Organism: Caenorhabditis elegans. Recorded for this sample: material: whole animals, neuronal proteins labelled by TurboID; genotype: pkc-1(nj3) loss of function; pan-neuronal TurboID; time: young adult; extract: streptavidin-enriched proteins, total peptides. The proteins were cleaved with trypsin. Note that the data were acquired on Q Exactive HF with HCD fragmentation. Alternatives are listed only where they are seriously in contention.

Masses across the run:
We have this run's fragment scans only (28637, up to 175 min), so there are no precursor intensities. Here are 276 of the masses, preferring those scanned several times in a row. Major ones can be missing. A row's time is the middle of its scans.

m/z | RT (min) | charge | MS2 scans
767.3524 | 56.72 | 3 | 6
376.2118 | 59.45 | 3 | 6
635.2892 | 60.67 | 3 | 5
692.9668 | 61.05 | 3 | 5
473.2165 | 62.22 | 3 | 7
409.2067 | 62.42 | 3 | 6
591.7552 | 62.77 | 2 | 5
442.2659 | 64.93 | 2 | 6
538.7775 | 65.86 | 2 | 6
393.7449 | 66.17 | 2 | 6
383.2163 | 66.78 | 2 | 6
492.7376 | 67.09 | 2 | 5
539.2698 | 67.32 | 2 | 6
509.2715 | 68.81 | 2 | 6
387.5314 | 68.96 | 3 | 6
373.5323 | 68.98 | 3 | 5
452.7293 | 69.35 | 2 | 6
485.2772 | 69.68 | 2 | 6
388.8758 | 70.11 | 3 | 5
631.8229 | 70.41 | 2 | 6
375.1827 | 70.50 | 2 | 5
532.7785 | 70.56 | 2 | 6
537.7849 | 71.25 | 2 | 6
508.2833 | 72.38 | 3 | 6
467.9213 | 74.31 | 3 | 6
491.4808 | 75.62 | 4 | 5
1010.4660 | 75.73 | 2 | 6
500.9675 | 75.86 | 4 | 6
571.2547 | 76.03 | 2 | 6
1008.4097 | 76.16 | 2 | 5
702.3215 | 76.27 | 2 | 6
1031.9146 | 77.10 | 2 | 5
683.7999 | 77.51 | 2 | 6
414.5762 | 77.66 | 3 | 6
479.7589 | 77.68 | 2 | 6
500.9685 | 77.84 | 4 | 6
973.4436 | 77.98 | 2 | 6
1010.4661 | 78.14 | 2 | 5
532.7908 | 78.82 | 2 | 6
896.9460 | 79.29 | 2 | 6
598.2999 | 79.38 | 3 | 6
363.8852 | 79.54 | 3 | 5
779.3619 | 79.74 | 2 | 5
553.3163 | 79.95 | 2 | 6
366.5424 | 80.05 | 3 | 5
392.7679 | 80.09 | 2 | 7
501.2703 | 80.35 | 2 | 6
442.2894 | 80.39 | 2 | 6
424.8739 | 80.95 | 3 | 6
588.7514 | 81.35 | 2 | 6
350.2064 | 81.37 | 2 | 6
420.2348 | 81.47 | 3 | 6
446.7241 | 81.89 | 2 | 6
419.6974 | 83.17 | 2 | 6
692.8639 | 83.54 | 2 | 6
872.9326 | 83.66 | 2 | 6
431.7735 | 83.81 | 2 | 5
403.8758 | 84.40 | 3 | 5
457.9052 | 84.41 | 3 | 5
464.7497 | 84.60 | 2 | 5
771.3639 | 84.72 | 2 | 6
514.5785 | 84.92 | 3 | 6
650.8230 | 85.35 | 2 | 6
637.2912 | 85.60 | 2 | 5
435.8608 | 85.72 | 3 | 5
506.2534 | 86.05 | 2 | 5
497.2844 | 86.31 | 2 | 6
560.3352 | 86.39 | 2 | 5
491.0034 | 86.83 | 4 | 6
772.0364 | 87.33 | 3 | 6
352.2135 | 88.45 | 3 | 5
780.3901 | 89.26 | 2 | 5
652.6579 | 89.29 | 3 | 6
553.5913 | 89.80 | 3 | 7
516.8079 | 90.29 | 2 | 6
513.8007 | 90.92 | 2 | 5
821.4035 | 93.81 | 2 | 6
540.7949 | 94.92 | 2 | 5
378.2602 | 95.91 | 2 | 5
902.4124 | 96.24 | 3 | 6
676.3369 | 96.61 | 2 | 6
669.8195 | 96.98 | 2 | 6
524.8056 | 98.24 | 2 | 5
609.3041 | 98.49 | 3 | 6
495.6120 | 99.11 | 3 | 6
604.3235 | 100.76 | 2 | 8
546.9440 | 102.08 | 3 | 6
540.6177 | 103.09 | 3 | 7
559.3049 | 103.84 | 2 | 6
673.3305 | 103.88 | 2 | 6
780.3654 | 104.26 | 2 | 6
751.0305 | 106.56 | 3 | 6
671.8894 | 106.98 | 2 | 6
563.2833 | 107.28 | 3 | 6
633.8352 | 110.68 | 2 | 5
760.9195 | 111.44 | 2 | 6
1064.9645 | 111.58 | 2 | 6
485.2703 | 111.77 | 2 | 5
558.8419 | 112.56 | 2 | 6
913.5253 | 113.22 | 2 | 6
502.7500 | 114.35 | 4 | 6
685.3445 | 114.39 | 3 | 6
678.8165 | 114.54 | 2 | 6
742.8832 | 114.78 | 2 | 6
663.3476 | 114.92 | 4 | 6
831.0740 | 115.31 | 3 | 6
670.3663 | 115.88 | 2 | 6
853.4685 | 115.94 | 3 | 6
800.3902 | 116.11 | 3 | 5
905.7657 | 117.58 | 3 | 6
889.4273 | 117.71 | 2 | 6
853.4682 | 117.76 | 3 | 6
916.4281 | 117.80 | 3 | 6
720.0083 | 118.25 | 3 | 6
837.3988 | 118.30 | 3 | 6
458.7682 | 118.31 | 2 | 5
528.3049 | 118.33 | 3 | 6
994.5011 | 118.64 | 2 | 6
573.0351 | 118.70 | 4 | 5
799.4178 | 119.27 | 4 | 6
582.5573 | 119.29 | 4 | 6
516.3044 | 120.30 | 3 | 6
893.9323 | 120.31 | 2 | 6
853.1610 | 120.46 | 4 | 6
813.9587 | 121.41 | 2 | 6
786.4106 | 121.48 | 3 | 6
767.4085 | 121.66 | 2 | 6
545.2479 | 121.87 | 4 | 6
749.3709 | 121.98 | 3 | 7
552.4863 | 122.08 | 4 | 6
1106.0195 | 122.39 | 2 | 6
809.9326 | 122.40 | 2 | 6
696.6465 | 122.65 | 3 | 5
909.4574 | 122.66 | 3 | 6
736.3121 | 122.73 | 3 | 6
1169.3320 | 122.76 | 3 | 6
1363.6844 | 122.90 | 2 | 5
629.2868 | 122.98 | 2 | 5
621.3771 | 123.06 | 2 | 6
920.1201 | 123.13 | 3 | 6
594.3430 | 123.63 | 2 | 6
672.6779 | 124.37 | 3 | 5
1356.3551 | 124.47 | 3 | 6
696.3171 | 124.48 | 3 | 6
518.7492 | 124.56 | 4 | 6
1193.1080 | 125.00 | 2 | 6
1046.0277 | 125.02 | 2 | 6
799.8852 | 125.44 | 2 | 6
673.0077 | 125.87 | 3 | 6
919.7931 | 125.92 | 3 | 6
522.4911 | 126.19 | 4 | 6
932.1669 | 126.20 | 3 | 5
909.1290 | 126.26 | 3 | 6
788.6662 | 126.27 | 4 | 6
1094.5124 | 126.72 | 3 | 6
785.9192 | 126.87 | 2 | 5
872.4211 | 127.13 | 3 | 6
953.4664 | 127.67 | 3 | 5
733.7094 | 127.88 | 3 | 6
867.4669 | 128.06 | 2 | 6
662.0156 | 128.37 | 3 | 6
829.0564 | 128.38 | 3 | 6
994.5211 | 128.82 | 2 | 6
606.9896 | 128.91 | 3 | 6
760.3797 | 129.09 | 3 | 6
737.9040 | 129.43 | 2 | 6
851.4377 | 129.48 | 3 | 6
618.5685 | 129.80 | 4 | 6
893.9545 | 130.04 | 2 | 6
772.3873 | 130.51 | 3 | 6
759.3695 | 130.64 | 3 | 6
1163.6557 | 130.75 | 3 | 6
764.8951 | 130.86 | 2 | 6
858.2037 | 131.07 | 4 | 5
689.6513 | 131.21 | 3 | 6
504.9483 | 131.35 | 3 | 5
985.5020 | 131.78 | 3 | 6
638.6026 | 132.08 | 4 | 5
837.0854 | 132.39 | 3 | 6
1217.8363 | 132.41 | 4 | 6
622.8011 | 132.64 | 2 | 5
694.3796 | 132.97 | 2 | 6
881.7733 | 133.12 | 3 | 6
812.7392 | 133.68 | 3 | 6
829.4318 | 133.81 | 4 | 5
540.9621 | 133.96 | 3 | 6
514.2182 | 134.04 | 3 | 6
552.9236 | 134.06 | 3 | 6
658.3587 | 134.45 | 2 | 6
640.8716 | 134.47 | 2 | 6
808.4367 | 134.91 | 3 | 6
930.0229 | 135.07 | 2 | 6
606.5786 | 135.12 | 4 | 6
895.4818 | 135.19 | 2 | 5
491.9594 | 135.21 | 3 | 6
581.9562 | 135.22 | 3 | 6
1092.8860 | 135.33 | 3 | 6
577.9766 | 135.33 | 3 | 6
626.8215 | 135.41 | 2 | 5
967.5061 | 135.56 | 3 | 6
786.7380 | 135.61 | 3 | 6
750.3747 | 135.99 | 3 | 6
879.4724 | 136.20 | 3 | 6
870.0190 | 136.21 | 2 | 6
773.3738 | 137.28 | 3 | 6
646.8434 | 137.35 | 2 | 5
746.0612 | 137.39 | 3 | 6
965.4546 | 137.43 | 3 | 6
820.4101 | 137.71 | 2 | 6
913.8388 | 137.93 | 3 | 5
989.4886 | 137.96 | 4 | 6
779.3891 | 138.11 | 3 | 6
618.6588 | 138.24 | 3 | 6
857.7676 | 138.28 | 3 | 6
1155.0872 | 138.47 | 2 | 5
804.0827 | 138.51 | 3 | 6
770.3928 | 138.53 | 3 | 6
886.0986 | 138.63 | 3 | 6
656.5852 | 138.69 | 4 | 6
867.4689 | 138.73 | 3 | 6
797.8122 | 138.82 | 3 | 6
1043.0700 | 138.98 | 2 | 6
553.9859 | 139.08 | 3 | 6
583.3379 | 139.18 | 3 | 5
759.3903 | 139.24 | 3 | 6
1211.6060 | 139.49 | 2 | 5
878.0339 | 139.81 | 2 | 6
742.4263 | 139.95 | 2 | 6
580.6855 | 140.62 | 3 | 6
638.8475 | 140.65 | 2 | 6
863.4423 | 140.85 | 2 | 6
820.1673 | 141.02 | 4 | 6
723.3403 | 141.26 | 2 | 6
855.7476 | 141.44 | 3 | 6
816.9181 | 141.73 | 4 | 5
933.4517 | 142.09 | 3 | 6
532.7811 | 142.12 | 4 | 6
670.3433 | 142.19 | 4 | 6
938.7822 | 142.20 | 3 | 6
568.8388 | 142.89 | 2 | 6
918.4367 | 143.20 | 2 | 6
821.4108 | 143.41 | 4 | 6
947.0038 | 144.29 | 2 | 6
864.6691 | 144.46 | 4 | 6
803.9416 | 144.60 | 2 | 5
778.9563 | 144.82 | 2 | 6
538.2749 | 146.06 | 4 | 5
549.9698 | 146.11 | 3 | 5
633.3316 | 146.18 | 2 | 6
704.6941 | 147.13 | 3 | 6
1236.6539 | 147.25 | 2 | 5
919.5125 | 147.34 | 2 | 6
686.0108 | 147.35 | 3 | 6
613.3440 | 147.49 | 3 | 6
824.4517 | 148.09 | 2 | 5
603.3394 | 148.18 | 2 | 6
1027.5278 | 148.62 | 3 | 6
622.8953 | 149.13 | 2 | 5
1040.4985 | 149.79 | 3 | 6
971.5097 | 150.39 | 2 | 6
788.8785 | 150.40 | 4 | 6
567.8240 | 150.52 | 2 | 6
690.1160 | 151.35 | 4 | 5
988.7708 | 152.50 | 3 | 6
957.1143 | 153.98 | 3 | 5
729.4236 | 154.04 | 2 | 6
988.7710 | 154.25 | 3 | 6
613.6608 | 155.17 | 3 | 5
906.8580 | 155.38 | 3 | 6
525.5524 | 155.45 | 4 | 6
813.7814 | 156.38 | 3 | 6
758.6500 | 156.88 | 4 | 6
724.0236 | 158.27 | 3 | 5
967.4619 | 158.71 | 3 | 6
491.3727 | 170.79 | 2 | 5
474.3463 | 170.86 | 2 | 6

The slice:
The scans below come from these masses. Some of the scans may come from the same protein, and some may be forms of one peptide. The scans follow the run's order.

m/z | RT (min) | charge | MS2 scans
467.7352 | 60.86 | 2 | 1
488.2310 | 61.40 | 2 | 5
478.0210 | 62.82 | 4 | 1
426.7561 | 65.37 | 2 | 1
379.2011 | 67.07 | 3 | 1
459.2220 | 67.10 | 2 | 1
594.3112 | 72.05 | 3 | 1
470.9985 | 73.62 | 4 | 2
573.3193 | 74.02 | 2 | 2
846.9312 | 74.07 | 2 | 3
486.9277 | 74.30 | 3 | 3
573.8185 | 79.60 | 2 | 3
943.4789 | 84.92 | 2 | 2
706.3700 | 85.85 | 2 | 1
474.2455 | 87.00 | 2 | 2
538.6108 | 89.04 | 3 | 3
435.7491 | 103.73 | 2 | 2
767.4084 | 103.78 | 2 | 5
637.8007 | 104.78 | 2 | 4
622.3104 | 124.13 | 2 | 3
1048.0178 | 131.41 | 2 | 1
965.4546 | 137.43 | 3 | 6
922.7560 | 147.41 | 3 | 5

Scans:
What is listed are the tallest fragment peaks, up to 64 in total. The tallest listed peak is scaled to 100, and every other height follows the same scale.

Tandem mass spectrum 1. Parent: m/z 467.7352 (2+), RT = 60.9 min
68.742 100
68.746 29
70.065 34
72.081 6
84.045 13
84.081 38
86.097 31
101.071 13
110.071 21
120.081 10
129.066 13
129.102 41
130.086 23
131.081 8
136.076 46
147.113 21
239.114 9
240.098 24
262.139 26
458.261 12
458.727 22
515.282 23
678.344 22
Peptide: QQYGPVDK
Estimated confidence: high, 99%
Competing matches: none found
Peak identities: imm. Y at 136.076, y1-H2O at 129.102, imm. K-NH3 at 84.081, imm. P at 70.065, y2 at 262.139, b2-NH3 at 240.098, y1-NH3 at 130.086, y5 at 515.282, prec-H2O++ at 458.727, y6 at 678.344, y1 at 147.113, a1 at 101.071, imm. Q-NH3 at 84.045, y4 at 458.261, b2-H2O at 239.114, imm. V at 72.081

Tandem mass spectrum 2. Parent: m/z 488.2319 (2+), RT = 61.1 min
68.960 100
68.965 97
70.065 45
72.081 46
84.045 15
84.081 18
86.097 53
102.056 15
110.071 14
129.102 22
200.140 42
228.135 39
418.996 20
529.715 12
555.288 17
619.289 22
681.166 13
Peptide: NLEPAEM[+15.9949]R
Estimated confidence: fairly high, 90%
Competing matches: none found
Peak identities: imm. L/I at 86.097, imm. P at 70.065, a2 at 200.140, b2 at 228.135, y5 at 619.289, y5-CH4SO at 555.288, imm. E-H2O at 84.045, imm. E at 102.056

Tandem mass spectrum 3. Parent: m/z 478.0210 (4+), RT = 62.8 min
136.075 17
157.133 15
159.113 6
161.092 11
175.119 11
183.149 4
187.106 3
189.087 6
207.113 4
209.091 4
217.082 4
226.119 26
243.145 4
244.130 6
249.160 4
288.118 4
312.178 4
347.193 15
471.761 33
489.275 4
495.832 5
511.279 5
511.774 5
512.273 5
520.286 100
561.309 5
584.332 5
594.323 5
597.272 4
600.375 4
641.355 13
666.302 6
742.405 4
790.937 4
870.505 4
Peptide: KVTDALNKPPTSRPAASR
Estimated confidence: high, 99%
Competing matches: none found
Peak identities: y10++ at 520.286, y9++ at 471.761, y10+++ at 347.193, y12++ at 641.355, y1 at 175.119, internal-TS-CO at 161.092, internal-TS at 189.087, y10-NH3++ isotope at 512.273, y16+++ at 561.309, y10-NH3++ at 511.774, y17+++ at 594.323, y11++ at 584.332, y10-H2O++ at 511.279, y14+++ at 489.275, internal-TDA at 288.118, internal-TD at 217.082, internal-NK at 243.145, b7 at 742.405, b8 at 870.505, y15++ at 790.937

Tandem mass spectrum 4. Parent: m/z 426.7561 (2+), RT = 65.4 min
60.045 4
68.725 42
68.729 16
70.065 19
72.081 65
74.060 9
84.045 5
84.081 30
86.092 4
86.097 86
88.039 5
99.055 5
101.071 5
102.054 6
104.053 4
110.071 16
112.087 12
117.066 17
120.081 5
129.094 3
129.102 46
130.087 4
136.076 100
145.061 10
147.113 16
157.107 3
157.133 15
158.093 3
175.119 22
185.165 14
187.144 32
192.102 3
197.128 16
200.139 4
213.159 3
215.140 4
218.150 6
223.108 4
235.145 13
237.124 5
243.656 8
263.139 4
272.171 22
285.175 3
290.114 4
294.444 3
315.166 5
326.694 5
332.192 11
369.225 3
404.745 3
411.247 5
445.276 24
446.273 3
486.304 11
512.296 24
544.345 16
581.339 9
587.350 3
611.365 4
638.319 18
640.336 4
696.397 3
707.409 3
Peptide: unassigned

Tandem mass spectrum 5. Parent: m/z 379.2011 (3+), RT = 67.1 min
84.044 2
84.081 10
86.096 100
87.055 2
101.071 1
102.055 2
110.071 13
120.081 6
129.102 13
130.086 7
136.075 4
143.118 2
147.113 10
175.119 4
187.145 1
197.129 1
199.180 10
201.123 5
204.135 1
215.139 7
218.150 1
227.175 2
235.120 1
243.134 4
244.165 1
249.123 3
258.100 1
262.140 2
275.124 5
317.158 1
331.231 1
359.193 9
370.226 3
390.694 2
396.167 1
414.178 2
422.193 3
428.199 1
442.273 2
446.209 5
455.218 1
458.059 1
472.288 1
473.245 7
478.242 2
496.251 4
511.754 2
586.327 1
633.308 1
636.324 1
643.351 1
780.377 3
Peptide: ILEFHHPDK
Estimated confidence: high, 99%
Competing matches: none found
Peak identities: imm. L/I at 86.096, y1-H2O at 129.102, imm. H at 110.071, imm. K-NH3 at 84.081, y1 at 147.113, a2 at 199.180, y3 at 359.193, internal-LE-CO at 215.139, y1-NH3 at 130.086, imm. F at 120.081, y7-H2O++ at 446.209, internal-HH at 275.124, internal-LE at 243.134, y4 at 496.251, internal-FHH at 422.193, y6 at 780.377, imm. E at 102.055, y4-H2O at 478.242, internal-EFH at 414.178, y8++ at 511.754, imm. E-H2O at 84.044, y6++ at 390.694, b2 at 227.175, y2 at 262.140, y5 at 633.308, internal-EFH-H2O at 396.167, internal-HP at 235.120, y5++ at 317.158, y7++ at 455.218

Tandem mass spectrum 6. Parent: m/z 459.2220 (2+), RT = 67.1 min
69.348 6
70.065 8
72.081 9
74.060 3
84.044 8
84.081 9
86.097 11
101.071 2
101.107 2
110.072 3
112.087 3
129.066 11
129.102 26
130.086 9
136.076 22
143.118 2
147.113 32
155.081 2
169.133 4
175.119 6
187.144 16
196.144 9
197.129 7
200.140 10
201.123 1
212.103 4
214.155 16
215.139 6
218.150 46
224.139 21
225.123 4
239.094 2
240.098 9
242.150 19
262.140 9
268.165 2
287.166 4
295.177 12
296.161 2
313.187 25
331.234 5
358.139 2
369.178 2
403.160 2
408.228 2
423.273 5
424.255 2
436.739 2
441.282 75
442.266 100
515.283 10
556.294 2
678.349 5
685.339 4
Against scan 1, the neutral mass is about 17.03 Da lighter. The peaks in common include scan 1's y1, y2, y5 and y6.
Peptide: [-17.0265]-QQYGPVDK
Estimated confidence: fairly high, 95%
Competing matches: none found
Peak identities: y1 at 147.113, y1-H2O at 129.102, imm. Y at 136.076, y5 at 515.283, imm. K-NH3 at 84.081, b2 at 240.098, y2 at 262.140, imm. V at 72.081, y1-NH3 at 130.086, imm. P at 70.065, a1 at 84.044, y6 at 678.349, a2 at 212.103, imm. K at 101.107, imm. Q at 101.071, b3 at 403.160, internal-GPVD at 369.178

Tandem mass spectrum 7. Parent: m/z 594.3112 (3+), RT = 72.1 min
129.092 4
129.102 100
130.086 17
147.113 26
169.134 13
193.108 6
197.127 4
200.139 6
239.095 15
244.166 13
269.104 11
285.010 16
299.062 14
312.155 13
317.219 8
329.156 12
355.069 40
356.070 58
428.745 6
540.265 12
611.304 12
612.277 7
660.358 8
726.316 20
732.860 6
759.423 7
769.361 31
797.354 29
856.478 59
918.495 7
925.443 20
Peptide: DGRPGENAKPVDLDAVK
Estimated confidence: high, 99%
Competing matches: none found
Peak identities: y1-H2O at 129.102, y8 at 856.478, a8 at 769.361, b8 at 797.354, y1 at 147.113, b9 at 925.443, b7 at 726.316, y1-NH3 at 130.086, internal-PVD at 312.155, internal-PVDLDA at 611.304, b3 at 329.156, internal-PVDLD at 540.265, y6 at 660.358, y3 at 317.219, y7 at 759.423, b6 at 612.277, y8++ at 428.745, b14++ at 732.860

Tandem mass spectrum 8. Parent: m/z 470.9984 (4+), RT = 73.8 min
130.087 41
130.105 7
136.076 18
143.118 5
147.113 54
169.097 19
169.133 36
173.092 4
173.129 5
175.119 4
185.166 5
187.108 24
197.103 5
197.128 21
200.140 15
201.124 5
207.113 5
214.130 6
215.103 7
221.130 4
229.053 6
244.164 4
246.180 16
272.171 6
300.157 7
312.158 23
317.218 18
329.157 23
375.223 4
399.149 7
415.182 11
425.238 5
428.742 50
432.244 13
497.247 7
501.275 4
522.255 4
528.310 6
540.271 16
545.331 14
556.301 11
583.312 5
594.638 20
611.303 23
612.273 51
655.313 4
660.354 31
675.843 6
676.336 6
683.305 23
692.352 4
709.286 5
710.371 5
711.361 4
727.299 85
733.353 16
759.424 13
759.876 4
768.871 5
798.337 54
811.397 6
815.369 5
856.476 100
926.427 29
Against scan 7, this peptide measures about 100.05 Da heavier. Shared peaks include that scan's y1, y3, y6, y7, y8 and y8++.
Peptide: VDGRPGEN[+0.9840]AKPVDLDAVK
Estimated confidence: fairly high, 90%
Competing matches: none found
Peak identities: y8 at 856.476, y1 at 147.113, y8++ at 428.742, y1-NH3 at 130.087, internal-PV-CO at 169.133, y6 at 660.354, a2 at 187.108, internal-PVDLDA at 611.303, internal-DGR at 329.157, internal-PVD at 312.158, internal-PV at 197.128, y17+++ at 594.638, y3 at 317.218, y2 at 246.180, internal-AK at 200.140, y5 at 545.331, y7 at 759.424, y4 at 432.244, y16+++ at 556.301, internal-DLDA at 415.182, b2 at 215.103, internal-LDA at 300.157, internal-PGEN[+0.9840] at 399.149, y10++ at 528.310, internal-GR at 214.130, internal-PVDL at 425.238, b15+++ at 522.255

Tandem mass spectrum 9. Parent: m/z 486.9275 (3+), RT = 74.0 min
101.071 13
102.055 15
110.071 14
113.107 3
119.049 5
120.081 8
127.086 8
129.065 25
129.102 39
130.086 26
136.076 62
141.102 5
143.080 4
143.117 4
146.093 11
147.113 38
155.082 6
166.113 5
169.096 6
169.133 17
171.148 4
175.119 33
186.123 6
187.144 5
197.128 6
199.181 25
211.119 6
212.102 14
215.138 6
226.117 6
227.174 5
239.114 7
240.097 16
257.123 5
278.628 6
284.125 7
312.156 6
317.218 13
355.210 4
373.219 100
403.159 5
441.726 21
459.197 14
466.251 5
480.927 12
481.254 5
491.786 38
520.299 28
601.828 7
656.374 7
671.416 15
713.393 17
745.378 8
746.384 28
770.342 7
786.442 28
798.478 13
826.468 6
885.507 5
Peptide: QQYGPVDK[+57.0215]LPTR
Estimated confidence: medium, 70%
Competing matches: none found
Peak identities: y3 at 373.219, imm. Y at 136.076, y8++ at 491.786, y1 at 175.119, y6 at 786.442, y9++ at 520.299, internal-PV-CO at 169.133, b2-NH3 at 240.097, y5 at 671.416, b4-H2O at 459.197, a1 at 101.071, prec-H2O+++ at 480.927, internal-GP-CO at 127.086, b2-H2O at 239.114, b7-H2O at 770.342, y10++ at 601.828, internal-PVD at 312.156, internal-GP at 155.082, internal-PV at 197.128, y7 at 885.507, prec-NH3+++ at 481.254, b3-NH3 at 403.159, b2 at 257.123, y3-H2O at 355.210

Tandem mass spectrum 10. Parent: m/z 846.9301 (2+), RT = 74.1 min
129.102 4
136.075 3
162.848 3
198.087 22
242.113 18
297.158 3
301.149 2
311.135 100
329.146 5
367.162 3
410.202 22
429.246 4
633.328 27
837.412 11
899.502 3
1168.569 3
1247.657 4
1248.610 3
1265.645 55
Peptide: [+42.0106]-AQSVPPGDIQTQPNAK
Estimated confidence: fairly high, 90%
Competing matches: none found
Peak identities: b3-H2O at 311.135, y12 at 1265.645, y12++ at 633.328, b4-H2O at 410.202, b2 at 242.113, b3 at 329.146, y1-H2O at 129.102, y4 at 429.246, y8 at 899.502, internal-PPGD at 367.162, a3 at 301.149

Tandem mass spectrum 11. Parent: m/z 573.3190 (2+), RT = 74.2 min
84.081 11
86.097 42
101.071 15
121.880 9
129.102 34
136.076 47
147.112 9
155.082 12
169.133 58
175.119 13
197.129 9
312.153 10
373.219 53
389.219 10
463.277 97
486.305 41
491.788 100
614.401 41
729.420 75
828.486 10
Peptide: YGPVDKLPTR
Estimated confidence: high, 99%
Competing matches: none found
Peak identities: y9++ at 491.788, y8++ at 463.277, y6 at 729.420, internal-PV-CO at 169.133, y3 at 373.219, imm. Y at 136.076, imm. L/I at 86.097, y5 at 614.401, y4 at 486.305, y1 at 175.119, internal-GP at 155.082, imm. K-NH3 at 84.081, y7 at 828.486, internal-PVD at 312.153, internal-PV at 197.129

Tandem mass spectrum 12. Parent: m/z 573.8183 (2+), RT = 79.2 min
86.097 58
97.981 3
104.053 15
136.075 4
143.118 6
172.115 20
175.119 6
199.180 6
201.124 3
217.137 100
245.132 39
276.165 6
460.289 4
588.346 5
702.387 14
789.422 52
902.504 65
Peptide: MIISNQAITR
Estimated confidence: high, 99%
Competing matches: none found
Peak identities: a2 at 217.137, y8 at 902.504, imm. L/I at 86.097, y7 at 789.422, b2 at 245.132, imm. M at 104.053, y6 at 702.387, y1 at 175.119, y2 at 276.165, y5 at 588.346, y4 at 460.289, internal-IS at 201.124

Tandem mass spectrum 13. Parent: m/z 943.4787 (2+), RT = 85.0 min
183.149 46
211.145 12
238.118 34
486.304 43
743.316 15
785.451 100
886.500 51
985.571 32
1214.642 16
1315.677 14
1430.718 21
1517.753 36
Peptide: GTPISDTNDVTPTTPITR
Estimated confidence: fairly high, 90%
Competing matches: none found
Peak identities: y7 at 785.451, y8 at 886.500, internal-PI-CO at 183.149, y4 at 486.304, y14 at 1517.753, b3-H2O at 238.118, y9 at 985.571, y13 at 1430.718, y11 at 1214.642, y12 at 1315.677, internal-PI at 211.145

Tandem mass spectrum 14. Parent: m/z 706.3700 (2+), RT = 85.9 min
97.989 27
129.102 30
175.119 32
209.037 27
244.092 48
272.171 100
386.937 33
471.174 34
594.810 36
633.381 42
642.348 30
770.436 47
Peptide: GADIEGVHYVVPR
Estimated confidence: high, 99%
Competing matches: none found
Peak identities: y2 at 272.171, b3 at 244.092, y6 at 770.436, y5 at 633.381, y1 at 175.119, y11++ at 642.348

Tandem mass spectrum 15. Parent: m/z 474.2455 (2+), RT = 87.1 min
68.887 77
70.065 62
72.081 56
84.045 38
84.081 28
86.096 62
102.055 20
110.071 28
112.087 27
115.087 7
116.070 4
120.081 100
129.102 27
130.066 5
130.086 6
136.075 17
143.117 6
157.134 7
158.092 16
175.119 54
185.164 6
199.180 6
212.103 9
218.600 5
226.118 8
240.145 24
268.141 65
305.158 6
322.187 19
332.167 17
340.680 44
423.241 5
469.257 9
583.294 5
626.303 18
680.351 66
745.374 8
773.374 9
Peptide: [-17.0265]-QRPNFFR
Estimated confidence: high, 99%
Competing matches: none found
Peak identities: imm. F at 120.081, y5 at 680.351, b2 at 268.141, imm. P at 70.065, y1 at 175.119, y5++ at 340.680, a1 at 84.045, imm. R-NH3 at 112.087, a2 at 240.145, y2 at 322.187, b5 at 626.303, y5-NH3++ at 332.167, y1-NH3 at 158.092, y3 at 469.257, b6 at 773.374, internal-PN at 212.103, a6 at 745.374, y2-NH3 at 305.158, y4 at 583.294

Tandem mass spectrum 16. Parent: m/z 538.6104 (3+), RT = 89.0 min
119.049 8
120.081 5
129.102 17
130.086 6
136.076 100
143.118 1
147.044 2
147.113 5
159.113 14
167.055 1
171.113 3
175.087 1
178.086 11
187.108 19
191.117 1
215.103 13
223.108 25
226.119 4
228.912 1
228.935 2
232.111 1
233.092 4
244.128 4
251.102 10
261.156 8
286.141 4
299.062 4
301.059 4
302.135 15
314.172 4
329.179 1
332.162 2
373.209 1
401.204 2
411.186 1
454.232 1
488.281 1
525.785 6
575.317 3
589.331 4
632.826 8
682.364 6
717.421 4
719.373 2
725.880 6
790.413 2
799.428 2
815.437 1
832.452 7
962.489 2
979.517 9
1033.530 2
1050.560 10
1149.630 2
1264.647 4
Peptide: YSVDVAFDKTNINK
Estimated confidence: high, 99%
Competing matches: none found
Peak identities: imm. Y at 136.076, a2 at 223.108, internal-SV at 187.108, y1-H2O at 129.102, internal-SVD at 302.135, internal-SV-CO at 159.113, internal-VD at 215.103, b2 at 251.102, y9 at 1050.560, y8 at 979.517, y2 at 261.156, y11++ at 632.826, y7 at 832.452, y9++ at 525.785, y12++ at 682.364, y1-NH3 at 130.086, y13++ at 725.880, imm. F at 120.081, y1 at 147.113, internal-DVA at 286.141, internal-VDV at 314.172, y6 at 717.421, y11 at 1264.647, y2-NH3 at 244.128, b2-H2O at 233.092, y5 at 589.331, y10++ at 575.317, internal-VA at 171.113, y8-NH3 at 962.489, internal-SVDV at 401.204, y9-NH3 at 1033.530, y10 at 1149.630, b3-H2O at 332.162, y4 at 488.281, internal-VA-CO at 143.118

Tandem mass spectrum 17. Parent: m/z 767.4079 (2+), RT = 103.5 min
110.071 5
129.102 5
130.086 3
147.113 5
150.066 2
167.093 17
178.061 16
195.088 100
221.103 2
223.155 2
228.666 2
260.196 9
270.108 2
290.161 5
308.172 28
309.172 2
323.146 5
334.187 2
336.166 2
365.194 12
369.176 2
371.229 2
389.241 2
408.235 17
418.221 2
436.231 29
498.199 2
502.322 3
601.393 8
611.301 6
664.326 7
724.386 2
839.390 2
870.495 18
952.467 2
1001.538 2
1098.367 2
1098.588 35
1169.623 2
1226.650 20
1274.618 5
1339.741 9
Peptide: GHIGAPMPGDVLELK
Estimated confidence: high, 99%
Competing matches: none found
Peak identities: b2 at 195.088, y10 at 1098.588, b5 at 436.231, b3 at 308.172, y12 at 1226.650, y8 at 870.495, a2 at 167.093, a5 at 408.235, b4 at 365.194, y13 at 1339.741, y2 at 260.196, y5 at 601.393, b7 at 664.326, internal-PGDVLE at 611.301, imm. H at 110.071, y1 at 147.113, y1-H2O at 129.102, b3-H2O at 290.161, b13 at 1274.618, y1-NH3 at 130.086, y4 at 502.322, internal-PGD at 270.108, y11 at 1169.623, internal-PMPGD at 498.199, internal-PGDV at 369.176, y3-H2O at 371.229, y9 at 1001.538, b5-H2O at 418.221, y3 at 389.241

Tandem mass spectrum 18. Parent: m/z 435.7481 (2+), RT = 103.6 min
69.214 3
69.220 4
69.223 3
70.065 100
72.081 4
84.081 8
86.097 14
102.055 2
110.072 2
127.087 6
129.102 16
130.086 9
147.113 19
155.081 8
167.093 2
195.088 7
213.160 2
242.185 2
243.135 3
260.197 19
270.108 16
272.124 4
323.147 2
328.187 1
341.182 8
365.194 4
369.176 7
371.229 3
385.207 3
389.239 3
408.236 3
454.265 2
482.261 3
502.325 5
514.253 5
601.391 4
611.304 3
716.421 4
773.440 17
Compared with scan 17, the neutral mass is about 663.32 Da lighter. The peaks in common include scan 17's y1, y2, y3, y4 and y5. Moved by the same mass: that scan's b13 to 611.304 (b6 here).
Peptide: PGDVLELK
Estimated confidence: high, 99%
Competing matches: none found
Peak identities: imm. P at 70.065, y1 at 147.113, y2 at 260.197, y7 at 773.440, y1-H2O at 129.102, b3 at 270.108, imm. L/I at 86.097, y1-NH3 at 130.086, b2 at 155.081, imm. K-NH3 at 84.081, a4 at 341.182, b4 at 369.176, a2 at 127.087, y4 at 502.325, internal-GDV at 272.124, y5 at 601.391, imm. V at 72.081, y6 at 716.421, y3-H2O at 371.229, y3 at 389.239, internal-LE at 243.135, b6 at 611.304, b5 at 482.261, internal-GDVL at 385.207, imm. E at 102.055, a5 at 454.265, internal-VL at 213.160, y2-H2O at 242.185, internal-DVL at 328.187

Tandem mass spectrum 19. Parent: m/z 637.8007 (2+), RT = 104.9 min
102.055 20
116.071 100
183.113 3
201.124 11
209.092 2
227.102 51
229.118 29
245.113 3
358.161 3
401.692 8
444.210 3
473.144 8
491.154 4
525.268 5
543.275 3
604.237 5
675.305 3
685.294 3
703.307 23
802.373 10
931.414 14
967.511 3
Peptide: C[+57.0215]SAGDLVVEVEP
Estimated confidence: high, 99%
Competing matches: none found
Peak identities: y1 at 116.071, y2-H2O at 227.102, internal-DL at 229.118, b7 at 703.307, imm. E at 102.055, b9 at 931.414, internal-DL-CO at 201.124, b8 at 802.373, b5-H2O at 473.144, b6 at 604.237, b5 at 491.154, b7-H2O at 685.294, internal-EVE at 358.161, y2 at 245.113

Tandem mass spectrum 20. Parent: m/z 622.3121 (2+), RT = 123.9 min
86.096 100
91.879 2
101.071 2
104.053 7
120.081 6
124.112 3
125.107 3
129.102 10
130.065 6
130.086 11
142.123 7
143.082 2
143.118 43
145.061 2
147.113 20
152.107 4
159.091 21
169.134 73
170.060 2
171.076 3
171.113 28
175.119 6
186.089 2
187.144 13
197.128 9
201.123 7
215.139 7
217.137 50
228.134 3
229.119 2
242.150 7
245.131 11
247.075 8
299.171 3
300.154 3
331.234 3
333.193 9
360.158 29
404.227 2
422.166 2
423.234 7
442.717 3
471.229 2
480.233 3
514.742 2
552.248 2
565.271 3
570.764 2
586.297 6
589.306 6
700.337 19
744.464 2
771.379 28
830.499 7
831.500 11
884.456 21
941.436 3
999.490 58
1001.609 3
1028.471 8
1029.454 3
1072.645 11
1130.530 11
Peptide: LMDLANYFTR
Estimated confidence: high, 99%
Competing matches: none found
Peak identities: imm. L/I at 86.096, y8 at 999.490, a2 at 217.137, b3 at 360.158, y6 at 771.379, y7 at 884.456, y5 at 700.337, y9 at 1130.530, b2 at 245.131, internal-MD at 247.075, internal-DL-CO at 201.123, imm. M at 104.053, y3 at 423.234, imm. F at 120.081, y4 at 586.297, y1 at 175.119, internal-DLA at 300.154, internal-DL at 229.119, internal-AN at 186.089
Probably co-isolated: AVAGLSLDAILAK [z=2] - y1 at 147.113, b2 at 171.113, b3 at 242.150, b4 at 299.171, y3 at 331.234, y8 at 830.499

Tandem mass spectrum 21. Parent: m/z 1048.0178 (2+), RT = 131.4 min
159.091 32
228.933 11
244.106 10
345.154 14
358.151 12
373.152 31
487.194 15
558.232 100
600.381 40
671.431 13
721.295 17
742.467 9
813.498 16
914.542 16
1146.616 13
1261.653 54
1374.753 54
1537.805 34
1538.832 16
Peptide: [+42.0106]-SGWNAYIDTMTAAAPSIKR
Estimated confidence: high, 99%
Competing matches: none found
Peak identities: b5 at 558.232, y12 at 1261.653, y13 at 1374.753, y5 at 600.381, y14 at 1537.805, imm. W at 159.091, b3 at 373.152, b6 at 721.295, y9 at 914.542, y8 at 813.498, b4 at 487.194, a3 at 345.154, y6 at 671.431, y11 at 1146.616, internal-GWN at 358.151, internal-GW at 244.106, y7 at 742.467

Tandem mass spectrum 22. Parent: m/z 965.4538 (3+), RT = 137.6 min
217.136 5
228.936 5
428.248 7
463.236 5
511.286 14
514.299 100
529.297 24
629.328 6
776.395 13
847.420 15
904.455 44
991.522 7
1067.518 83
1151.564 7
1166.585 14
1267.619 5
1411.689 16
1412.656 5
Peptide: KEGLTPFFAC[+57.0215]C[+57.0215]TAGSTVYGAFDPLER
Estimated confidence: high, 99%
Competing matches: none found
Peak identities: y4 at 514.299, y9 at 1067.518, y8 at 904.455, b5 at 529.297, y13 at 1411.689, y7 at 847.420, y10 at 1166.585, b5-H2O at 511.286, y6 at 776.395, b9 at 991.522, b4 at 428.248, b10 at 1151.564, y5 at 629.328, b12 at 1412.656, internal-PFFA at 463.236, y11 at 1267.619

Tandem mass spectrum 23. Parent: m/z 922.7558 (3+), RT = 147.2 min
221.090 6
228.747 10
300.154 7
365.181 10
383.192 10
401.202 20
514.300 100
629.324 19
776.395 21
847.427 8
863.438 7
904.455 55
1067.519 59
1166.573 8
Against scan 22, the neutral mass is about 128.09 Da lighter. The peaks in common include scan 22's y4, y5, y6, y7, y8, y9 and y10. Shifted by that mass: scan 22's b4 to 300.154 (b3 here), b5 to 401.202 (b4 here), b9 to 863.438 (b8 here).
Peptide: EGLTPFFAC[+57.0215]C[+57.0215]TAGSTVYGAFDPLER
Estimated confidence: fairly high, 90%
Competing matches: none found
Peak identities: y4 at 514.300, y9 at 1067.519, y8 at 904.455, y6 at 776.395, b4 at 401.202, y5 at 629.324, b4-H2O at 383.192, y7 at 847.427, y10 at 1166.573, b3 at 300.154, b8 at 863.438, internal-YG at 221.090

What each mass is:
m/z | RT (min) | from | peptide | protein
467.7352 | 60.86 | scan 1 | QQYGPVDK | pyc-1
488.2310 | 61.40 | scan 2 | NLEPAEM[+15.9949]R | unc-25
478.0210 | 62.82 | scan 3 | KVTDALNKPPTSRPAASR | rpn-13
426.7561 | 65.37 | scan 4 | unlabelled | -
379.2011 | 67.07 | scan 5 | ILEFHHPDK | unc-25
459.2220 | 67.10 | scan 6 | [-17.0265]-QQYGPVDK | pyc-1
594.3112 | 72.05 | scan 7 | DGRPGENAKPVDLDAVK | pyc-1
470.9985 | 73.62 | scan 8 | VDGRPGEN[+0.9840]AKPVDLDAVK | pyc-1
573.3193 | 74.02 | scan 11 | YGPVDKLPTR | pyc-1
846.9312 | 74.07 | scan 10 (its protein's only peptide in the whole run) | [+42.0106]-AQSVPPGDIQTQPNAK | msp-10 (rests on one peptide)
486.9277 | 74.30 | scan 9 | QQYGPVDK[+57.0215]LPTR (uncertain) | pyc-1, if the peptide is right
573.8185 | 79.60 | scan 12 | MIISNQAITR | unc-25
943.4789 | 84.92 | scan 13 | GTPISDTNDVTPTTPITR | T22D1.3
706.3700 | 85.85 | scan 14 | GADIEGVHYVVPR | pfn-1
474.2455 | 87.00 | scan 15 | [-17.0265]-QRPNFFR | unc-25
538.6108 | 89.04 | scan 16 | YSVDVAFDKTNINK | rpl-27
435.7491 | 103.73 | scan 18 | PGDVLELK | pyc-1
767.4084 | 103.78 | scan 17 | GHIGAPMPGDVLELK | pyc-1
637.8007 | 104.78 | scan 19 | C[+57.0215]SAGDLVVEVEP | pyc-1
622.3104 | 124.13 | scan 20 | LMDLANYFTR | unc-25
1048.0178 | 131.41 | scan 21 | [+42.0106]-SGWNAYIDTMTAAAPSIKR | pfn-1
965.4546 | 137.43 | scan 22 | KEGLTPFFAC[+57.0215]C[+57.0215]TAGSTVYGAFDPLER | unc-25
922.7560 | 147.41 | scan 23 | EGLTPFFAC[+57.0215]C[+57.0215]TAGSTVYGAFDPLER | unc-25

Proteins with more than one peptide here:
- Scans 1, 6, 7, 8, 11, 17, 18 and 19: 7 peptides of Pyruvate carboxylase 1 (pyc-1, O17732). These scans cover residues 970-987, 1021-1032, 1106-1120 and 1164-1175 of its 1175 residues. Scan 9 may belong here too.
- Scans 2, 5, 12, 15, 20, 22 and 23: 7 peptides of Glutamate decarboxylase 1 (unc-25, G5EDB7). These scans cover residues 56-64, 248-273, 398-407, 438-445 and 474-490 of its 508 residues.
- Scans 14 and 21: 2 peptides of Profilin-1 (pfn-1, Q9XW16). These scans cover residues 2-20 and 65-77 of its 132 residues.